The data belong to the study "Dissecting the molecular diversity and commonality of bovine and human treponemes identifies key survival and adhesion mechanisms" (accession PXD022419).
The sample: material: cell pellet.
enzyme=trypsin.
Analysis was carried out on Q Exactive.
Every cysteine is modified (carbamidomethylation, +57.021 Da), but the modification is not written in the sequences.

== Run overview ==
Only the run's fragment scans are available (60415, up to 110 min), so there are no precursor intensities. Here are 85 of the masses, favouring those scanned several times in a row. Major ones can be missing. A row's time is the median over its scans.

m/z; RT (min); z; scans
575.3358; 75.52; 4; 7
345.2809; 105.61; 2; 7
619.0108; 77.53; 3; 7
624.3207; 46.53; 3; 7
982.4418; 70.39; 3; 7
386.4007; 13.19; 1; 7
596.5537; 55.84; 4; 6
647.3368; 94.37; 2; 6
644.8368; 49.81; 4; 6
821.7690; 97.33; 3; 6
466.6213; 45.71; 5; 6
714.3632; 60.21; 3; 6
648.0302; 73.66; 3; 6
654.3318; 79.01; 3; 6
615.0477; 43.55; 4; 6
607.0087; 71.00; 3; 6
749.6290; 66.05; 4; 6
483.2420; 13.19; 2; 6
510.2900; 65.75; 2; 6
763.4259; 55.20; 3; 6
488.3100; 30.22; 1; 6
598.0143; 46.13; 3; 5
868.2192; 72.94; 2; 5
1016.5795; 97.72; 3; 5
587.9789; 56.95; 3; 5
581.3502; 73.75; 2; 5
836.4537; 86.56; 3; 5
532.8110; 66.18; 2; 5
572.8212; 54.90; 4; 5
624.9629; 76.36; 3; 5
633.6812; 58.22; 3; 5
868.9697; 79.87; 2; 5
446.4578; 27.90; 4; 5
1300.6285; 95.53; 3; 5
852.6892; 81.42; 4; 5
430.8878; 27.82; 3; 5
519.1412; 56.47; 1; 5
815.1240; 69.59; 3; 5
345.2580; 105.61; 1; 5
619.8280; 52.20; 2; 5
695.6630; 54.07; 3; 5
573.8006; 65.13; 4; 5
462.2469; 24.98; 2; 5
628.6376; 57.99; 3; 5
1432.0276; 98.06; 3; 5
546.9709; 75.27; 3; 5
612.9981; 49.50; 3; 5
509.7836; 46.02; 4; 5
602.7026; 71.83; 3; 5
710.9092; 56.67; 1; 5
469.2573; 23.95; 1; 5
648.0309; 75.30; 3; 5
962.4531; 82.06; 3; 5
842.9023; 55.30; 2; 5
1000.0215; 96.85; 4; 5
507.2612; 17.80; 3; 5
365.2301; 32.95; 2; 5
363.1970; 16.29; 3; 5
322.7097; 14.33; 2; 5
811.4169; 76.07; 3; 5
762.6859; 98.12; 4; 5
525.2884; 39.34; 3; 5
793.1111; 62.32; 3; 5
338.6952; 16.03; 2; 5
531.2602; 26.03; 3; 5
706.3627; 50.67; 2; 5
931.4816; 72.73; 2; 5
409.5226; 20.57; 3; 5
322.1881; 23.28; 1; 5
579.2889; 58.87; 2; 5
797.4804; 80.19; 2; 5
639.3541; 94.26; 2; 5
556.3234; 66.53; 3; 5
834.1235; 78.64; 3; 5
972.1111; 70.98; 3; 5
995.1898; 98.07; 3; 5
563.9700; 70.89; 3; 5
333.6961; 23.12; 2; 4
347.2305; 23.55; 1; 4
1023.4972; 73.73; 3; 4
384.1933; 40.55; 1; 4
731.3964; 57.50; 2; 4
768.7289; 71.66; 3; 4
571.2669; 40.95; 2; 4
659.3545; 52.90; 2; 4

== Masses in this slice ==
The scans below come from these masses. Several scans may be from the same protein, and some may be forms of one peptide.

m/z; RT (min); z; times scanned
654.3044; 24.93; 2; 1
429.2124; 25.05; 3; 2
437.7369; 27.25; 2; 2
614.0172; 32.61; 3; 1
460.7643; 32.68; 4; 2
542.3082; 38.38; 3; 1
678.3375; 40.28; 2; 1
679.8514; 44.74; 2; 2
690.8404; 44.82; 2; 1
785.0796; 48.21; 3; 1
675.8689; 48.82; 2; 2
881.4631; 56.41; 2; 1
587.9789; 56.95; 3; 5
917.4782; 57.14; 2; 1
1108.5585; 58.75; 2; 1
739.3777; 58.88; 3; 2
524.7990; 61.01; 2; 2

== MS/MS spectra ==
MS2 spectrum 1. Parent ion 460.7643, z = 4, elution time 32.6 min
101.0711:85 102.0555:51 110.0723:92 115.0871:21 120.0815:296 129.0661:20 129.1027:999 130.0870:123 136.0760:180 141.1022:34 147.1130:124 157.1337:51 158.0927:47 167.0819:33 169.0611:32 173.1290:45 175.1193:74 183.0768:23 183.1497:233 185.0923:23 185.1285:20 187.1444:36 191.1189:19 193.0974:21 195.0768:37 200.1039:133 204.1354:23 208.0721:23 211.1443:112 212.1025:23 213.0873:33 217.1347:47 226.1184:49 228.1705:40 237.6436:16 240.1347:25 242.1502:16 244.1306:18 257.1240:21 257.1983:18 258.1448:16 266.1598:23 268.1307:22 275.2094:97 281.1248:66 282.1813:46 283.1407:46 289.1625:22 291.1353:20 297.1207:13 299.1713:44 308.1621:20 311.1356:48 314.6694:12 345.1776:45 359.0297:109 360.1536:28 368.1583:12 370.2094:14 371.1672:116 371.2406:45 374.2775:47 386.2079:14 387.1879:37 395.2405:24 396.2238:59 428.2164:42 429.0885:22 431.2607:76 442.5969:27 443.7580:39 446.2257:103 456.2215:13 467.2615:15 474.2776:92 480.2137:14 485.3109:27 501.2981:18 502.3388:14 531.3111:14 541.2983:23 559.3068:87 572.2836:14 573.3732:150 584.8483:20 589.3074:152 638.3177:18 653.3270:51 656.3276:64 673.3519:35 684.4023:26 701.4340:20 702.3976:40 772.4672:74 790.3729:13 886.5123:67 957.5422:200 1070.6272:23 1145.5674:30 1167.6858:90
Potential peptides: {"SKETLNPLANAQAQVKK": 0.99}
From: Glutamate dehydrogenase (gluD, A0A0B7GUB4, Treponema phagedenis)
Ions assigned:
101.07,Imm-Q
102.06,Imm-E
129.10,y1-H2O
130.09,y1-NH3
147.11,y1
257.12,int(ANA)
257.20,y2-H2O
275.21,y2
282.18,int(PLA)
299.17,int(LAN)
345.18,b3
370.21,int(LANA)
374.28,y3
396.22,int(NPLA)
428.22,b4-H2O
443.76,y8++
446.23,b4
467.26,int(PLANA)
485.31,y4-NH3
502.34,y4
531.31,a5
541.30,b5-H2O
559.31,b5
573.37,y5
656.33,b6-NH3
673.35,b6
684.40,y6-NH3
701.43,y6
772.47,y7
886.51,y8
957.54,y9
1070.63,y10
1167.69,y11

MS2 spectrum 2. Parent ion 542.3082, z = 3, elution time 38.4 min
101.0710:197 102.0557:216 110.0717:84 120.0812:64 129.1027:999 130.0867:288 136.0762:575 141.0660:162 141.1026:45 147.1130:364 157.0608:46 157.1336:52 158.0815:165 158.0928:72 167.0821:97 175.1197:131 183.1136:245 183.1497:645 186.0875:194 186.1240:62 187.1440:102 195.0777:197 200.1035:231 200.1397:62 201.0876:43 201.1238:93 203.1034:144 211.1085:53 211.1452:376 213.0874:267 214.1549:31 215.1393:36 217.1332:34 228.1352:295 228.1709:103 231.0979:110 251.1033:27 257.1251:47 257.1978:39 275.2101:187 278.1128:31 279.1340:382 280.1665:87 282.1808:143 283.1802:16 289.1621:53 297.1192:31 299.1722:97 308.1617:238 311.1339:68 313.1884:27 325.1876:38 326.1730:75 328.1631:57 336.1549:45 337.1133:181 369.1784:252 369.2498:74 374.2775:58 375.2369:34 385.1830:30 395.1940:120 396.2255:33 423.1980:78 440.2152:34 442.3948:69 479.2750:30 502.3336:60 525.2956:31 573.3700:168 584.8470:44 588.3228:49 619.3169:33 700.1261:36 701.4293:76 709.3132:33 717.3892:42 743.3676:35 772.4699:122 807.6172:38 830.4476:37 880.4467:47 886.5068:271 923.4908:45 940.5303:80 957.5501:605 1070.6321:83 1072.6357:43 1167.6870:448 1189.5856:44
Relative to scan 1, this peptide measures about 215.13 Da lighter. The peaks in common include that scan's y4, y5, y6, y7, y8, y9, y10 and y11. Moved by the same mass: that scan's b4 to 231.10 (b2 here).
Potential peptides: {"ETLNPLANAQAQVKK": 0.99}
From: Glutamate dehydrogenase (gluD, A0A0B7GUB4, Treponema phagedenis)
Ions assigned:
101.07,Imm-Q
102.06,a1
129.10,y1-H2O
130.09,y1-NH3
147.11,y1
203.10,a2
213.09,b2-H2O
231.10,b2
257.13,int(ANA)
257.20,y2-H2O
275.21,y2
282.18,int(PLA)
299.17,int(LAN)
325.19,int(LNP)
326.17,b3-H2O
328.16,int(QAQ)
374.28,y3
385.18,int(ANAQ)
396.23,int(NPLA)
440.22,b4-H2O
479.28,y9++
502.33,y4
573.37,y5
701.43,y6
772.47,y7
886.51,y8
940.53,y9-NH3
957.55,y9
1070.63,y10
1167.69,y11

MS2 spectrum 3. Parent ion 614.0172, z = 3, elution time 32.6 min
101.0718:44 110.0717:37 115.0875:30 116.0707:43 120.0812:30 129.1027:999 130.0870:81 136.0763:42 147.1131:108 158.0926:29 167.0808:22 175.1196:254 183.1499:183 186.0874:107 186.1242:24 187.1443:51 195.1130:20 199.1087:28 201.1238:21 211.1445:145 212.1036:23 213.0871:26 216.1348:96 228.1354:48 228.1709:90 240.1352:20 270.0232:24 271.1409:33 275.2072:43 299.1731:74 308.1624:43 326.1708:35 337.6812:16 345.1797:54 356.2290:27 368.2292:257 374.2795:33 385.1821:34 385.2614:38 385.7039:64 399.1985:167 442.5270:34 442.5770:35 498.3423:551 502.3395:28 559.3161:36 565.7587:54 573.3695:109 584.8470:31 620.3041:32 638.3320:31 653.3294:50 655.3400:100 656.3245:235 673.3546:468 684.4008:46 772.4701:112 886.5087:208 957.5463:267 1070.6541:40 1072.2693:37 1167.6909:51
The same neutral mass as scan 1, at another charge and at about the same time. Shared peaks include scan 1's y2, y3, y4, y5, y7, y8, y9 and y11.
Potential peptides: {"SKETLNPLANAQAQVKK": 0.99}
From: Glutamate dehydrogenase (gluD, A0A0B7GUB4, Treponema phagedenis)
Ions assigned:
101.07,Imm-Q
129.10,y1-H2O
130.09,y1-NH3
147.11,y1
199.11,b2-NH3
216.13,b2
271.14,int(AQA)
275.21,y2
299.17,int(LAN)
345.18,b3
356.23,int(QVK)
374.28,y3
385.18,int(ANAQ)
385.70,b7++
399.20,int(AQAQ)
502.34,y4
559.32,b5
573.37,y5
655.34,b6-H2O
656.32,b6-NH3
673.35,b6
684.40,y6-NH3
772.47,y7
886.51,y8
957.55,y9
1167.69,y11

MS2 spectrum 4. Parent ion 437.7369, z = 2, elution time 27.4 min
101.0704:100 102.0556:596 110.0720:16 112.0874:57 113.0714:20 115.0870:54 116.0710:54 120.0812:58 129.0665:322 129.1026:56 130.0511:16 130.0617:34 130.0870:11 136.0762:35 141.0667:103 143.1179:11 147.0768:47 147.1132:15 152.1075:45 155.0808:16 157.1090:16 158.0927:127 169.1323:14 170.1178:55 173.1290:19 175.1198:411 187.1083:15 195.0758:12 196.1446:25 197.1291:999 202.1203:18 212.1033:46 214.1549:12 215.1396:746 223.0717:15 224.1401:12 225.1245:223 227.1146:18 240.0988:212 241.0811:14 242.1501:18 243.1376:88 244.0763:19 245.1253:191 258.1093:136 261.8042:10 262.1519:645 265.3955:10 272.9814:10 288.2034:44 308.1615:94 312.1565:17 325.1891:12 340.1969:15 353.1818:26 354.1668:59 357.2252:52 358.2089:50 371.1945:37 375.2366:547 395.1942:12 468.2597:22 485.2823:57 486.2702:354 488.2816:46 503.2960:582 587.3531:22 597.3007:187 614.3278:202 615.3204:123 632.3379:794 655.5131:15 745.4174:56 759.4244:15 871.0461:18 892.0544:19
Potential peptides: {"ELEQLSR": 0.95}
From: Glutamate dehydrogenase (gluD, A0A0B7GUB4, Treponema phagedenis)
Ions assigned:
101.07,Imm-Q
102.06,a1
112.09,Imm-R-NH3
157.11,y1-H2O
158.09,y1-NH3
175.12,y1
214.15,int(QL-CO)
215.14,a2
225.12,b2-H2O
240.10,int(EQ-H2O)
242.15,int(QL)
243.14,b2
245.13,y2-NH3
258.11,int(EQ)
262.15,y2
308.16,y5-NH3++
353.18,int(LEQ-H2O)
354.17,b3-H2O
357.23,y3-H2O
358.21,y3-NH3
371.19,int(LEQ)
375.24,y3
485.28,y4-H2O
486.27,y4-NH3
503.30,y4
614.33,y5-H2O
632.34,y5
745.42,y6

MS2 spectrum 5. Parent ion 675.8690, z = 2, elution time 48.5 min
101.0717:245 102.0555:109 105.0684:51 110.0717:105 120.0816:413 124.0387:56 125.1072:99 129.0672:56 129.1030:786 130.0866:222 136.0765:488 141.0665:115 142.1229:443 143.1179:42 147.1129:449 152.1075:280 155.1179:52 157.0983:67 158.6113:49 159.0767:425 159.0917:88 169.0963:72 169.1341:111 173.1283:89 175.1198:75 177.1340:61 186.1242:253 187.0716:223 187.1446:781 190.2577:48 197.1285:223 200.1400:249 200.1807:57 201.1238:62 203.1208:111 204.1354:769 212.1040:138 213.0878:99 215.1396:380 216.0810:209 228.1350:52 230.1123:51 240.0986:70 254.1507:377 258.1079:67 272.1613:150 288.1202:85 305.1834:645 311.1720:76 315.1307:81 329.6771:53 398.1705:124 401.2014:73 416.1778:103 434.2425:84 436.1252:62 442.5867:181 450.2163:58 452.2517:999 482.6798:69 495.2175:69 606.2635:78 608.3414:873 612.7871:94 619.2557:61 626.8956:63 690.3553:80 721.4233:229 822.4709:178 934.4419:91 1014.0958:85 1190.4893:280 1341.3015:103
Potential peptides: {"LTGEQTIGVFTGK": 0.99}
From: Glutamate dehydrogenase (gluD, A0A0B7GUB4, Treponema phagedenis)
Ions assigned:
101.07,Imm-Q
102.06,Imm-E
120.08,Imm-F
129.10,y1-H2O
130.09,y1-NH3
141.07,int(TG-H2O)
147.11,y1
157.10,int(GV)
159.08,int(TG)
186.12,y2-H2O
187.07,int(GE)
187.14,a2
197.13,b2-H2O
204.14,y2
212.10,int(QT-H2O)
215.14,b2
230.11,int(QT)
240.10,int(EQ-H2O)
254.15,b3-H2O
258.11,int(EQ)
272.16,b3
288.12,int(TGE)
305.18,y3
315.13,int(GEQ)
401.20,b4
416.18,int(TGEQ)
434.24,y4-H2O
452.25,y4
608.34,y6
721.42,y7
822.47,y8

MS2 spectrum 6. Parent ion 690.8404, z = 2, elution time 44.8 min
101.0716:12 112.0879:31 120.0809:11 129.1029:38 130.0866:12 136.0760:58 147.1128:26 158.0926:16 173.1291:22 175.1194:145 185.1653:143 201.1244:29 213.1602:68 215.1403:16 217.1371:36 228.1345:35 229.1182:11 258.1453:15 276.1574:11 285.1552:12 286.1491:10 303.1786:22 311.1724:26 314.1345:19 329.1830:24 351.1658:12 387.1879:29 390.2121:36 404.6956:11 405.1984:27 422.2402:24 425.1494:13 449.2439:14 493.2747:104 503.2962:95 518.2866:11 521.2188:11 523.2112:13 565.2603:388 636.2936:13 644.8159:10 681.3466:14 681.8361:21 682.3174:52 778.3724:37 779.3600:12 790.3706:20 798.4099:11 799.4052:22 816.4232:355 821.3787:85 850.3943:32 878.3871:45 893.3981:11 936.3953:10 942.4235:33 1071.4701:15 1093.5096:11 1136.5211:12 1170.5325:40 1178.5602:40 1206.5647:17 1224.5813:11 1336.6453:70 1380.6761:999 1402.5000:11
Potential peptides: {"GGITVDPSELSQR, carrying a sodium ion in place of a proton (+21.982 Da) at an undetermined site": 0.90}
From: Glutamate dehydrogenase (gluD, A0A0B7GUB4, Treponema phagedenis)
Ions assigned:
101.07,Imm-Q
112.09,Imm-R-NH3
158.09,y1-NH3
175.12,y1
228.13,b3
286.15,y2-NH3
303.18,y2
311.17,b4-H2O
314.13,int(PSE)
329.18,b4
390.21,y3
503.30,y4
565.26,b6
681.84,parent-H2O++
798.41,y7-H2O
816.42,y7
850.39,a9
878.39,b9
1136.52,y10-NH3
1206.56,b12
1380.68,parent

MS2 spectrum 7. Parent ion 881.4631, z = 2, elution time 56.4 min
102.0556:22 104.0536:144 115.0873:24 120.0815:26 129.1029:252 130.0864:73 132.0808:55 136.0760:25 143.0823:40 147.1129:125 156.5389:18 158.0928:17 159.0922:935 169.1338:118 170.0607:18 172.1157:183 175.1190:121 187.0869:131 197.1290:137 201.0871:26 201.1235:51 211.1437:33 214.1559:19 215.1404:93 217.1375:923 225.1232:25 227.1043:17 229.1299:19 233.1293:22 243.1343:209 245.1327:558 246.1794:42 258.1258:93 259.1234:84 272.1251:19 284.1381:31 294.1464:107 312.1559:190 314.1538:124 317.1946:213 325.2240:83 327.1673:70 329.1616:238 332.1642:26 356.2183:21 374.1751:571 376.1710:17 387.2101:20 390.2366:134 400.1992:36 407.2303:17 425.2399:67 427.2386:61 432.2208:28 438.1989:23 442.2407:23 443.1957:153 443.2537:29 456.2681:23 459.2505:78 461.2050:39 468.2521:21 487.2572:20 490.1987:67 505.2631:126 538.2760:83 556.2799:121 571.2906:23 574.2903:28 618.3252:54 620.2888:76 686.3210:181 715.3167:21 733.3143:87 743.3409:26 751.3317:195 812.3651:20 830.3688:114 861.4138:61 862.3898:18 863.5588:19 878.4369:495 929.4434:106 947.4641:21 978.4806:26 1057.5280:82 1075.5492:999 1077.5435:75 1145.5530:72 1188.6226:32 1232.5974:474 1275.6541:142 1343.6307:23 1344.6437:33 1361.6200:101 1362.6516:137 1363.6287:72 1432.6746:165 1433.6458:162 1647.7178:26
Potential peptides: {"MIEISIPVKMDDGSVK": 0.99}
From: Glutamate dehydrogenase (gluD, A0A0B7GUB4, Treponema phagedenis)
Ions assigned:
102.06,Imm-E
104.05,Imm-M
129.10,y1-H2O
130.09,y1-NH3
147.11,y1
217.14,a2
245.13,b2
246.18,y2
325.22,int(PVK)
356.22,int(IEI)
374.18,b3
390.24,y4
443.25,int(IEIS)
487.26,b4
490.20,int(KMDD)
505.26,y5
538.28,y10++
556.28,b5-H2O
571.29,int(PVKMD)
574.29,b5
620.29,y6
686.32,int(PVKMDD)
733.31,y7-H2O
751.33,y7
861.41,y8-H2O
862.39,y8-NH3
978.48,y9
1057.53,y10-H2O
1075.55,y10
1188.62,y11
1275.65,y12

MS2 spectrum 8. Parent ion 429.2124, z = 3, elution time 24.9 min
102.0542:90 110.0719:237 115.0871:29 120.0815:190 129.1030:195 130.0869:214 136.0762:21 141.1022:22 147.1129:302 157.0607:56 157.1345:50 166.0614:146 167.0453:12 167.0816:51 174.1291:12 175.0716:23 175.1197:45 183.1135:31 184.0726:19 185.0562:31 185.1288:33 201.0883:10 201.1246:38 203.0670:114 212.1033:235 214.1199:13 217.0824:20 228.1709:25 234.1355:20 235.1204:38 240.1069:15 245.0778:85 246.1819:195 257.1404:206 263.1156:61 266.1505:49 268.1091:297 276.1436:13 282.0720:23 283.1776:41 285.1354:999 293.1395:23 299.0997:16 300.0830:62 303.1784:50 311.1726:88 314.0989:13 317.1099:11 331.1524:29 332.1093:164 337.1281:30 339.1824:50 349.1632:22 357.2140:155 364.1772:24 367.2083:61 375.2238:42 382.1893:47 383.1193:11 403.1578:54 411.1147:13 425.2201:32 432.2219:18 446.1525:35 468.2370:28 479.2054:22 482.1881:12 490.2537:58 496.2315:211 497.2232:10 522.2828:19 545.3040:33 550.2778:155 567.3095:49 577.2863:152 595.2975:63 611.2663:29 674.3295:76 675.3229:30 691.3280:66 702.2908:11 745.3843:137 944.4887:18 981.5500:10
Potential peptides: {"FHPNVNSDEVK": 0.99}
From: Glutamate dehydrogenase (gluD, A0A0B7GUB4, Treponema phagedenis)
Ions assigned:
102.05,Imm-E
110.07,Imm-H
120.08,Imm-F
129.10,y1-H2O
130.09,y1-NH3
147.11,y1
175.07,int(SD-CO)
185.06,int(SD-H2O)
203.07,int(SD)
212.10,int(PN)
214.12,int(NV)
217.08,int(DE-CO)
228.17,y2-H2O
235.12,int(HP)
240.11,b4-NH3++
245.08,int(DE)
246.18,y2
257.14,a2
285.14,b2
299.10,int(NSD-H2O)
311.17,int(PNV)
314.10,int(SDE-H2O)
317.11,int(NSD)
332.11,int(SDE)
349.16,int(HPN)
357.21,y3-H2O
364.18,b3-H2O
375.22,y3
382.19,b3
446.15,int(NSDE)
468.24,a4
479.21,b4-NH3
490.25,y4
496.23,b4
567.31,a5
577.29,y5
595.30,b5
691.33,y6

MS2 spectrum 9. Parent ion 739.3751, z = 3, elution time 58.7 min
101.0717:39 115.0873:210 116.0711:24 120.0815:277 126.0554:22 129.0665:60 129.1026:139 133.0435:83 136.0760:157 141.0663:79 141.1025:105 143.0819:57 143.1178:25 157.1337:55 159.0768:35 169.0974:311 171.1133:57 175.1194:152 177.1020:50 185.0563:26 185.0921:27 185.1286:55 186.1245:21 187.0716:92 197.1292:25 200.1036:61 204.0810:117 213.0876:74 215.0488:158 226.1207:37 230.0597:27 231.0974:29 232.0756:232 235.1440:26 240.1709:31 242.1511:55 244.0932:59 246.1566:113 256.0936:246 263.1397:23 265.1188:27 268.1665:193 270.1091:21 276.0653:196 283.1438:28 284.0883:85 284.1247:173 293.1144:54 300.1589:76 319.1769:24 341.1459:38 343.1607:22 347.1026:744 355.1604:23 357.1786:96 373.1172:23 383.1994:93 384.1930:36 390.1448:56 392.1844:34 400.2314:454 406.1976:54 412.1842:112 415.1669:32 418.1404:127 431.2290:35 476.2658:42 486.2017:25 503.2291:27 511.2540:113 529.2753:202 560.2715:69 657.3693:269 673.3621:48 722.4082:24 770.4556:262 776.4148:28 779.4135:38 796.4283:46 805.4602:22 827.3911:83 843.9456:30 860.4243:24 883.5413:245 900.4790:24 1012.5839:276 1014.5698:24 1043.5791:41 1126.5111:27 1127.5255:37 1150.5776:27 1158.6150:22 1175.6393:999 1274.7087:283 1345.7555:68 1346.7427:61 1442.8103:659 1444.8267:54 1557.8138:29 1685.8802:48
Potential peptides: {"ACDALGADPAVYELLKEPQR": 0.99}
From: Glutamate dehydrogenase (gluD, A0A0B7GUB4, Treponema phagedenis)
Ions assigned:
101.07,Imm-Q
129.07,int(GA)
133.04,Imm-C(cam)
136.08,Imm-Y
141.10,int(PA-CO)
143.12,int(LG-CO)
157.13,int(AL-CO)
159.08,int(DA-CO)
169.10,int(PA)
171.11,int(LG)
175.12,y1
185.09,int(DP-CO)
185.13,int(AL)
187.07,int(DA)
204.08,a2
213.09,int(DP)
226.12,int(PQ)
232.08,b2
235.14,int(VY-CO)
242.15,int(ALG)
244.09,int(GAD)
263.14,int(VY)
265.12,int(YE-CO)
268.17,int(PAV)
276.07,int(CD)
284.12,int(ADP)
293.11,int(YE)
300.16,int(DAL)
341.15,int(GADP)
347.10,b3
355.16,int(EPQ)
357.18,int(DALG)
383.20,y3-NH3
390.14,a4
392.18,int(VYE)
400.23,y3
406.20,int(YEL)
418.14,b4
431.23,int(PAVY)
511.25,y4-H2O
529.28,y4
560.27,int(PAVYE)
657.37,y5
673.36,int(PAVYEL)
770.46,y6
779.41,y13++
883.54,y7
1012.58,y8
1158.62,y9-NH3
1175.64,y9
1274.71,y10
1345.76,y11
1442.81,y12
1557.81,y13
1685.88,y15

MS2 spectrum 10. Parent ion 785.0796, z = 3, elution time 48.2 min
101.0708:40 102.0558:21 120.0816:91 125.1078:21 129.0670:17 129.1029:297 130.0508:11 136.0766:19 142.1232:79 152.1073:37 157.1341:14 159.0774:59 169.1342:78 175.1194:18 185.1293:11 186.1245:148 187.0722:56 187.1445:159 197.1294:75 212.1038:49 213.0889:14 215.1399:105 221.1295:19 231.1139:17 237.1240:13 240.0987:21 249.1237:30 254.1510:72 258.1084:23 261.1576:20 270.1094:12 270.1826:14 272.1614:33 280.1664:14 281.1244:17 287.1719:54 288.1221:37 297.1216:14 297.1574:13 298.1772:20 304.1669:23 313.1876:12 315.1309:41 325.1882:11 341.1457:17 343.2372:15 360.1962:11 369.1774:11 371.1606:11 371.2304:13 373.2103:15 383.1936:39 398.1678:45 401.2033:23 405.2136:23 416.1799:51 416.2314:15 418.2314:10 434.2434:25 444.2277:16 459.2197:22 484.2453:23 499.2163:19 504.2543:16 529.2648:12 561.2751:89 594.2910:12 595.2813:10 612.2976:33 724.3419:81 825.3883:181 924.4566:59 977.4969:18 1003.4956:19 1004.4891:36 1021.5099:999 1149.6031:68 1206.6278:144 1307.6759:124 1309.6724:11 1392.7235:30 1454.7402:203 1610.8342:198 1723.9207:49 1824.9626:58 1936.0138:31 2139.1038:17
Relative to scan 5, this peptide measures about 1002.49 Da heavier. The peaks in common include scan 5's b2, b3 and b4. Shifted by that mass: scan 5's y1 to 1149.60 (y11 here), y2 to 1206.63 (y12 here), y3 to 1307.68 (y13 here), y4 to 1454.74 (y14 here), y6 to 1610.83 (y16 here).
Potential peptides: {"LTGEQTIGVFTGKPVTYGGSQGR": 0.99}
From: Glutamate dehydrogenase (gluD, A0A0B7GUB4, Treponema phagedenis)
Ions assigned:
101.07,Imm-Q
102.06,Imm-E
120.08,Imm-F
136.08,Imm-Y
159.08,int(TG)
175.12,y1
186.12,int(GK)
187.07,int(GE)
187.14,a2
197.13,b2-H2O
215.14,b2
221.13,int(FT-CO)
231.11,int(FT-H2O)
240.10,int(EQ-H2O)
249.12,int(FT)
254.15,b3-H2O
258.11,int(EQ)
270.11,int(TGE-H2O)
270.18,int(IGV)
272.16,b3
280.17,int(PVT-H2O)
287.17,int(TGK)
288.12,int(TGE)
297.12,int(GEQ-H2O)
298.18,int(PVT)
304.17,int(GVF)
315.13,int(GEQ)
360.20,y3
371.23,int(TIGV)
373.21,a4
383.19,b4-H2O
401.20,b4
405.21,int(GVFT)
416.18,int(TGEQ)
434.24,int(FTGK)
504.25,y5
529.26,b5
561.28,y6
612.30,b6-H2O
724.34,y7
825.39,y8
924.46,y9
1003.50,y10-H2O
1004.49,y10-NH3
1021.51,y10
1149.60,y11
1206.63,y12
1307.68,y13
1454.74,y14
1610.83,y16
1723.92,y17
1824.96,y18
1936.01,y19-NH3
2139.10,y21

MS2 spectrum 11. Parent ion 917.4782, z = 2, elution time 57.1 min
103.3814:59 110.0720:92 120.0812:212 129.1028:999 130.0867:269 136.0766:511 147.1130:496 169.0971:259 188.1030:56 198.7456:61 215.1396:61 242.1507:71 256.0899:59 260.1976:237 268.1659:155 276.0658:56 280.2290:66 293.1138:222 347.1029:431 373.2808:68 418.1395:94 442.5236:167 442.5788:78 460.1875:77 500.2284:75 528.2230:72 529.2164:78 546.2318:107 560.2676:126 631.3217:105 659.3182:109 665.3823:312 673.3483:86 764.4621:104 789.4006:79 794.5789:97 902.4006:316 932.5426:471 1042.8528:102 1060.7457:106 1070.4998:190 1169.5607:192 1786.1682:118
Potential peptides: {"KACDALGADPAVYELLK": 0.99}
From: Glutamate dehydrogenase (gluD, A0A0B7GUB4, Treponema phagedenis)
Ions assigned:
129.10,y1-H2O
130.09,y1-NH3
136.08,Imm-Y
147.11,y1
169.10,int(PA)
242.15,int(ALG)
260.20,y2
268.17,int(PAV)
276.07,int(CD)
293.11,int(YE)
347.10,int(ACD)
373.28,y3
418.14,int(ACDA)
460.19,int(CDAL)
500.23,b10++
528.22,b5-H2O
529.22,b5-NH3
546.23,b5
560.27,int(PAVYE)
631.32,a6
659.32,b6
665.38,y5
764.46,y6
902.40,b9
932.54,y8
1070.50,b11
1169.56,b12

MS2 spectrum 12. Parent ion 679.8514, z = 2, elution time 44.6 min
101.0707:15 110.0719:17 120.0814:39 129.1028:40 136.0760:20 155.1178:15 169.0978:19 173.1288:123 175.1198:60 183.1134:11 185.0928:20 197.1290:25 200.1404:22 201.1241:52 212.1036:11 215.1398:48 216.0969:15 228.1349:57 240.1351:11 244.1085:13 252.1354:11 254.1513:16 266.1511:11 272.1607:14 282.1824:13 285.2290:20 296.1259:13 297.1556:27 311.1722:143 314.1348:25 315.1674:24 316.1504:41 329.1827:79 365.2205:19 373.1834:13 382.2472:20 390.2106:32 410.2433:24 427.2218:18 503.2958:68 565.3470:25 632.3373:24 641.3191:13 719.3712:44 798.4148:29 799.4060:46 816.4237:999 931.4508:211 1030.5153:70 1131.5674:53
Against scan 6, this peptide measures about 21.98 Da lighter. Recurring here: that scan's b3, b4, y1, y3, y4 and y7.
Potential peptides: {"GGITVDPSELSQR": 0.99}
From: Glutamate dehydrogenase (gluD, A0A0B7GUB4, Treponema phagedenis)
Ions assigned:
101.07,Imm-Q
173.13,int(TV-CO)
175.12,y1
183.11,int(TV-H2O)
185.09,int(PS)
197.13,int(IT-H2O)
200.14,a3
201.12,int(TV)
215.14,int(IT)
216.10,int(SQ)
228.13,b3
254.15,int(GIT-H2O)
272.16,int(GIT)
296.13,int(PSE-H2O)
311.17,b4-H2O
314.13,int(PSE)
316.15,int(TVD)
329.18,b4
373.18,y3-NH3
390.21,y3
410.24,b5-H2O
427.22,int(PSEL)
503.30,y4
632.34,y5
719.37,y6
798.41,y7-H2O
816.42,y7
931.45,y8
1030.52,y9
1131.57,y10

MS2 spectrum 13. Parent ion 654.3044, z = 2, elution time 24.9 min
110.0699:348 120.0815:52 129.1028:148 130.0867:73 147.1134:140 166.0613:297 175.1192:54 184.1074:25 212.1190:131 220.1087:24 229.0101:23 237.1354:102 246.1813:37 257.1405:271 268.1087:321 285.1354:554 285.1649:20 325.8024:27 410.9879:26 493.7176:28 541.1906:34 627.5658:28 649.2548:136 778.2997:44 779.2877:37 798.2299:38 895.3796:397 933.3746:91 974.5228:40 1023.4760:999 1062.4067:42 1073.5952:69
Potential peptides: {"FHPNVNSDEVK and a sodium ion in place of a proton (+21.982 Da), position not fixed by the fragments": 0.40}
From: Glutamate dehydrogenase (gluD, A0A0B7GUB4, Treponema phagedenis), if the peptide is right
Ions assigned:
110.07,Imm-H
120.08,Imm-F
129.10,y1-H2O
130.09,y1-NH3
147.11,y1
246.18,y2
257.14,a2
285.14,b2
649.25,int(PNVNSD(na))
933.37,b8
1023.48,y9

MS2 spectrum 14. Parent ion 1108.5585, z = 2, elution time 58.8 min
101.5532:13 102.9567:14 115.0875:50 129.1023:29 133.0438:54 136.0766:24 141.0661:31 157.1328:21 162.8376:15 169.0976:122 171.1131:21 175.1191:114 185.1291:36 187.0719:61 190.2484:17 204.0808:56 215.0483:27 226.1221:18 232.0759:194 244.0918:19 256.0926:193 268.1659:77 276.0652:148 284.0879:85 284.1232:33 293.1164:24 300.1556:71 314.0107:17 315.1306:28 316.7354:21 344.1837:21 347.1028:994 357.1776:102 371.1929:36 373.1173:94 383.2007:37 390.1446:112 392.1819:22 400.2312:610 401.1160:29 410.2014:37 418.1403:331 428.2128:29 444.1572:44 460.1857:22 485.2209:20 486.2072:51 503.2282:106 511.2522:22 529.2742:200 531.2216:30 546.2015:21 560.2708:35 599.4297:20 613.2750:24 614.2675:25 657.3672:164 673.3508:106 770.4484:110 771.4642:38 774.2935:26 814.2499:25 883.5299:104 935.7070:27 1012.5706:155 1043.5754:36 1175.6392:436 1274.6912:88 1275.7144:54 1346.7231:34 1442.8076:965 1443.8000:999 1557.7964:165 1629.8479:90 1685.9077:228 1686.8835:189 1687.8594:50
The same neutral mass as scan 9, at another charge and at about the same time. The peaks in common include scan 9's y6, y7, y8, y9, y10, y12, y13 and y15.
Potential peptides: {"ACDALGADPAVYELLKEPQR": 0.99}
From: Glutamate dehydrogenase (gluD, A0A0B7GUB4, Treponema phagedenis)
Ions assigned:
133.04,Imm-C(cam)
136.08,Imm-Y
157.13,int(AL-CO)
169.10,int(PA)
171.11,int(LG)
175.12,y1
185.13,int(AL)
187.07,int(DA)
204.08,a2
232.08,b2
244.09,int(GAD)
268.17,int(PAV)
276.07,int(CD)
284.12,int(ADP)
300.16,int(DAL)
347.10,b3
357.18,int(DALG)
383.20,y3-NH3
390.14,a4
392.18,int(VYE)
400.23,y3
418.14,b4
460.19,int(CDAL)
503.23,a5
511.25,y4-H2O
529.27,y4
531.22,b5
560.27,int(PAVYE)
657.37,y5
673.35,int(PAVYEL)
770.45,y6
774.29,b8
883.53,y7
1012.57,y8
1175.64,y9
1274.69,y10
1442.81,y12
1443.80,y12 isotope
1557.80,y13
1685.91,y15
1687.86,b16

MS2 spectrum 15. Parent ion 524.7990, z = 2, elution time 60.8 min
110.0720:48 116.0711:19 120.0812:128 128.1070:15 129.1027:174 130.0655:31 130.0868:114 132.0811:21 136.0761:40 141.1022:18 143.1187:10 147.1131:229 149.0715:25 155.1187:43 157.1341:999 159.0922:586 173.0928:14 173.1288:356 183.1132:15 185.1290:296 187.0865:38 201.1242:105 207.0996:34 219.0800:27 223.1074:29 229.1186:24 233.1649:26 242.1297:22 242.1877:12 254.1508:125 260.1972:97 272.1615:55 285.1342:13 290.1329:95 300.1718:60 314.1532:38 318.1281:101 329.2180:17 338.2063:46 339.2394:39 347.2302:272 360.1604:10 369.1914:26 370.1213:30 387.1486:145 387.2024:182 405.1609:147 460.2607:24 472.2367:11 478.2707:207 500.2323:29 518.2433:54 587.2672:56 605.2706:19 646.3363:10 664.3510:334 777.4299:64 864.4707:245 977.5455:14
Potential peptides: {"ALSIWMSIK": 0.99}
From: Glutamate dehydrogenase (gluD, A0A0B7GUB4, Treponema phagedenis)
Ions assigned:
129.10,y1-H2O
130.09,y1-NH3
147.11,y1
157.13,a2
159.09,Imm-W
173.13,int(LS-CO)
183.11,int(LS-H2O)
185.13,b2
201.12,int(LS)
219.08,int(MS)
242.19,y2-H2O
254.15,b3-H2O
260.20,y2
272.16,b3
290.13,int(WM-CO)
300.17,int(IW)
318.13,int(WM)
329.22,y3-H2O
347.23,y3
369.19,int(SIW-H2O)
387.15,int(WMS-H2O)
387.20,int(SIW)
405.16,int(WMS)
460.26,y4-H2O
478.27,y4
518.24,int(SIWM)
646.34,y5-H2O
664.35,y5
777.43,y6
864.47,y7
977.55,y8

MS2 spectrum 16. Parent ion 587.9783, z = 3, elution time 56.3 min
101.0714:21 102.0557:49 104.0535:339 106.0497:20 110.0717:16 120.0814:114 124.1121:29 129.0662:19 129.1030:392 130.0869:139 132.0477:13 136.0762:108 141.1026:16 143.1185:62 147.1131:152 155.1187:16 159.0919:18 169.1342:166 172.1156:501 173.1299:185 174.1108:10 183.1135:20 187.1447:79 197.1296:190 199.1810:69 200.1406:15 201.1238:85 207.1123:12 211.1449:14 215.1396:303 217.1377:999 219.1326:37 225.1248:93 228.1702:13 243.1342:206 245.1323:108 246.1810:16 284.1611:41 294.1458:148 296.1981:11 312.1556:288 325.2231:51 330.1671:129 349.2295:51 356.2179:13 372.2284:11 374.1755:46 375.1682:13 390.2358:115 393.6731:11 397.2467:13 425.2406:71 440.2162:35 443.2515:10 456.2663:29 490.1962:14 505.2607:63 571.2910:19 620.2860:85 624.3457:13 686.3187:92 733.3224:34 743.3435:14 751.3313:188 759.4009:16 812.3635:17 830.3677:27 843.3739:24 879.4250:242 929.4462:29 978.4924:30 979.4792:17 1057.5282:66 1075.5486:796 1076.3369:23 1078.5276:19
Same neutral mass as scan 7, in a different charge state and at about the same time. Shared peaks include scan 7's y1, y2, y4, y5, y6, y7, y9 and y10.
Potential peptides: {"MIEISIPVKMDDGSVK": 0.99}
From: Glutamate dehydrogenase (gluD, A0A0B7GUB4, Treponema phagedenis)
Ions assigned:
102.06,Imm-E
104.05,Imm-M
129.10,y1-H2O
130.09,y1-NH3
147.11,y1
169.13,int(PV-CO)
173.13,int(IS-CO)
183.11,int(IS-H2O)
197.13,int(PV)
201.12,int(IS)
211.14,int(IP)
215.14,int(IE-CO)
217.14,a2
225.12,int(IE-H2O)
228.17,y2-H2O
243.13,int(IE)
245.13,b2
246.18,y2
312.16,int(EIS-H2O)
325.22,int(PVK)
330.17,int(EIS)
356.22,int(IEI)
372.23,y4-H2O
374.18,b3
375.17,int(KMD)
390.24,y4
397.25,int(SIPV)
440.22,y8++
443.25,int(IEIS)
456.27,int(PVKM)
490.20,int(KMDD)
505.26,y5
571.29,int(PVKMD)
620.29,y6
686.32,int(PVKMDD)
733.32,y7-H2O
751.33,y7
759.40,y14++
879.43,y8
978.49,y9
1057.53,y10-H2O
1075.55,y10

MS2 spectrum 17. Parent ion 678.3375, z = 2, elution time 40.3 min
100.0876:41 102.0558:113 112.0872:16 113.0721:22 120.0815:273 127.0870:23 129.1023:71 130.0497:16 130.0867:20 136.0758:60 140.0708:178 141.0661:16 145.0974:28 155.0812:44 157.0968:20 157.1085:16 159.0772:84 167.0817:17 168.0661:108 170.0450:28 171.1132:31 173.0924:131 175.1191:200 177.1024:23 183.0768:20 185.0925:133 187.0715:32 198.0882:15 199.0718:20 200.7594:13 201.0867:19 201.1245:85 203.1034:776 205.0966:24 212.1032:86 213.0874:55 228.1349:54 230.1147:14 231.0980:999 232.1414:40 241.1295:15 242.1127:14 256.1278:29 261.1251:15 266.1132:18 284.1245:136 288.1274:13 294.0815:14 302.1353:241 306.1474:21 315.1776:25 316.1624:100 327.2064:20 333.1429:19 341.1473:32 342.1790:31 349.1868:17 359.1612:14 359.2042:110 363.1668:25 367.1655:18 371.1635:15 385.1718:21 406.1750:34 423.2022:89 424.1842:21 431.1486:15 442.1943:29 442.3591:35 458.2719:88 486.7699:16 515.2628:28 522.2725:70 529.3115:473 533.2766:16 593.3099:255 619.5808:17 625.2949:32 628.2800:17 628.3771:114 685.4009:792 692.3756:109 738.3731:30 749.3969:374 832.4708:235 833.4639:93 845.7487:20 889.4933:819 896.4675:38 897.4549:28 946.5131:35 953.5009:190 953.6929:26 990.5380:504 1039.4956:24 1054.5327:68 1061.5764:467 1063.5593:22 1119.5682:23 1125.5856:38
Potential peptides: {"TEATGFGVAVTM(ox)R": 0.99}
From: Glutamate dehydrogenase (gluD, A0A0B7GUB4, Treponema phagedenis)
Ions assigned:
102.06,Imm-E
112.09,Imm-R-NH3
120.08,Imm-F
157.11,y1-H2O
175.12,y1
203.10,a2
212.10,int(ATG-H2O)
213.09,b2-H2O
228.13,int(GVA)
230.11,int(ATG)
231.10,b2
284.12,b3-H2O
302.14,b3
306.15,int(TGF)
359.20,y3-CH4SO
363.17,int(TGFG)
385.17,b4-H2O
406.18,y3-NH3
423.20,y3
442.19,b5-H2O
458.27,y4-CH4SO
522.27,y4
529.31,y5-CH4SO
593.31,y5
628.38,y6-CH4SO
685.40,y7-CH4SO
692.38,y6
749.40,y7
832.47,y8-CH4SO
889.49,y9-CH4SO
896.47,y8
953.50,y9
990.54,y10-CH4SO
1054.53,y10
1061.58,y11-CH4SO
1125.59,y11

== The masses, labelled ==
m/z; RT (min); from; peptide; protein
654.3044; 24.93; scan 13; FHPNVNSDEVK, carrying a sodium ion in place of a proton (+21.982 Da) at an undetermined site (only a guess); gluD, if the peptide is right
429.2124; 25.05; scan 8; FHPNVNSDEVK; gluD
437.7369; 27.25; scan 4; ELEQLSR; gluD
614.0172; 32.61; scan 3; SKETLNPLANAQAQVKK; gluD
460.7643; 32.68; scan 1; SKETLNPLANAQAQVKK; gluD
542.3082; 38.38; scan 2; ETLNPLANAQAQVKK; gluD
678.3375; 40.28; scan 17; TEATGFGVAVTM(ox)R; gluD
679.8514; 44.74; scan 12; GGITVDPSELSQR; gluD
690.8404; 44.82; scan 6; GGITVDPSELSQR, carrying a sodium ion in place of a proton (+21.982 Da) at an undetermined site; gluD
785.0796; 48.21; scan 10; LTGEQTIGVFTGKPVTYGGSQGR; gluD
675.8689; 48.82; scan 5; LTGEQTIGVFTGK; gluD
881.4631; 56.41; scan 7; MIEISIPVKMDDGSVK; gluD
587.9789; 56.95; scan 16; MIEISIPVKMDDGSVK; gluD
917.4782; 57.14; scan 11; KACDALGADPAVYELLK; gluD
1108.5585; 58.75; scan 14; ACDALGADPAVYELLKEPQR; gluD
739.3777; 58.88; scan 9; ACDALGADPAVYELLKEPQR; gluD
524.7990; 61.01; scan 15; ALSIWMSIK; gluD

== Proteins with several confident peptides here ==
- Scans 1, 2, 3, 4, 5, 6, 7, 8, 9, 10, 11, 12, 14, 15, 16 and 17: 12 peptides of Glutamate dehydrogenase (gluD, A0A0B7GUB4, Treponema phagedenis). These scans cover residues 2-54, 76-95, 108-127 and 165-200 of its 421 residues. Scan 13 may belong here too.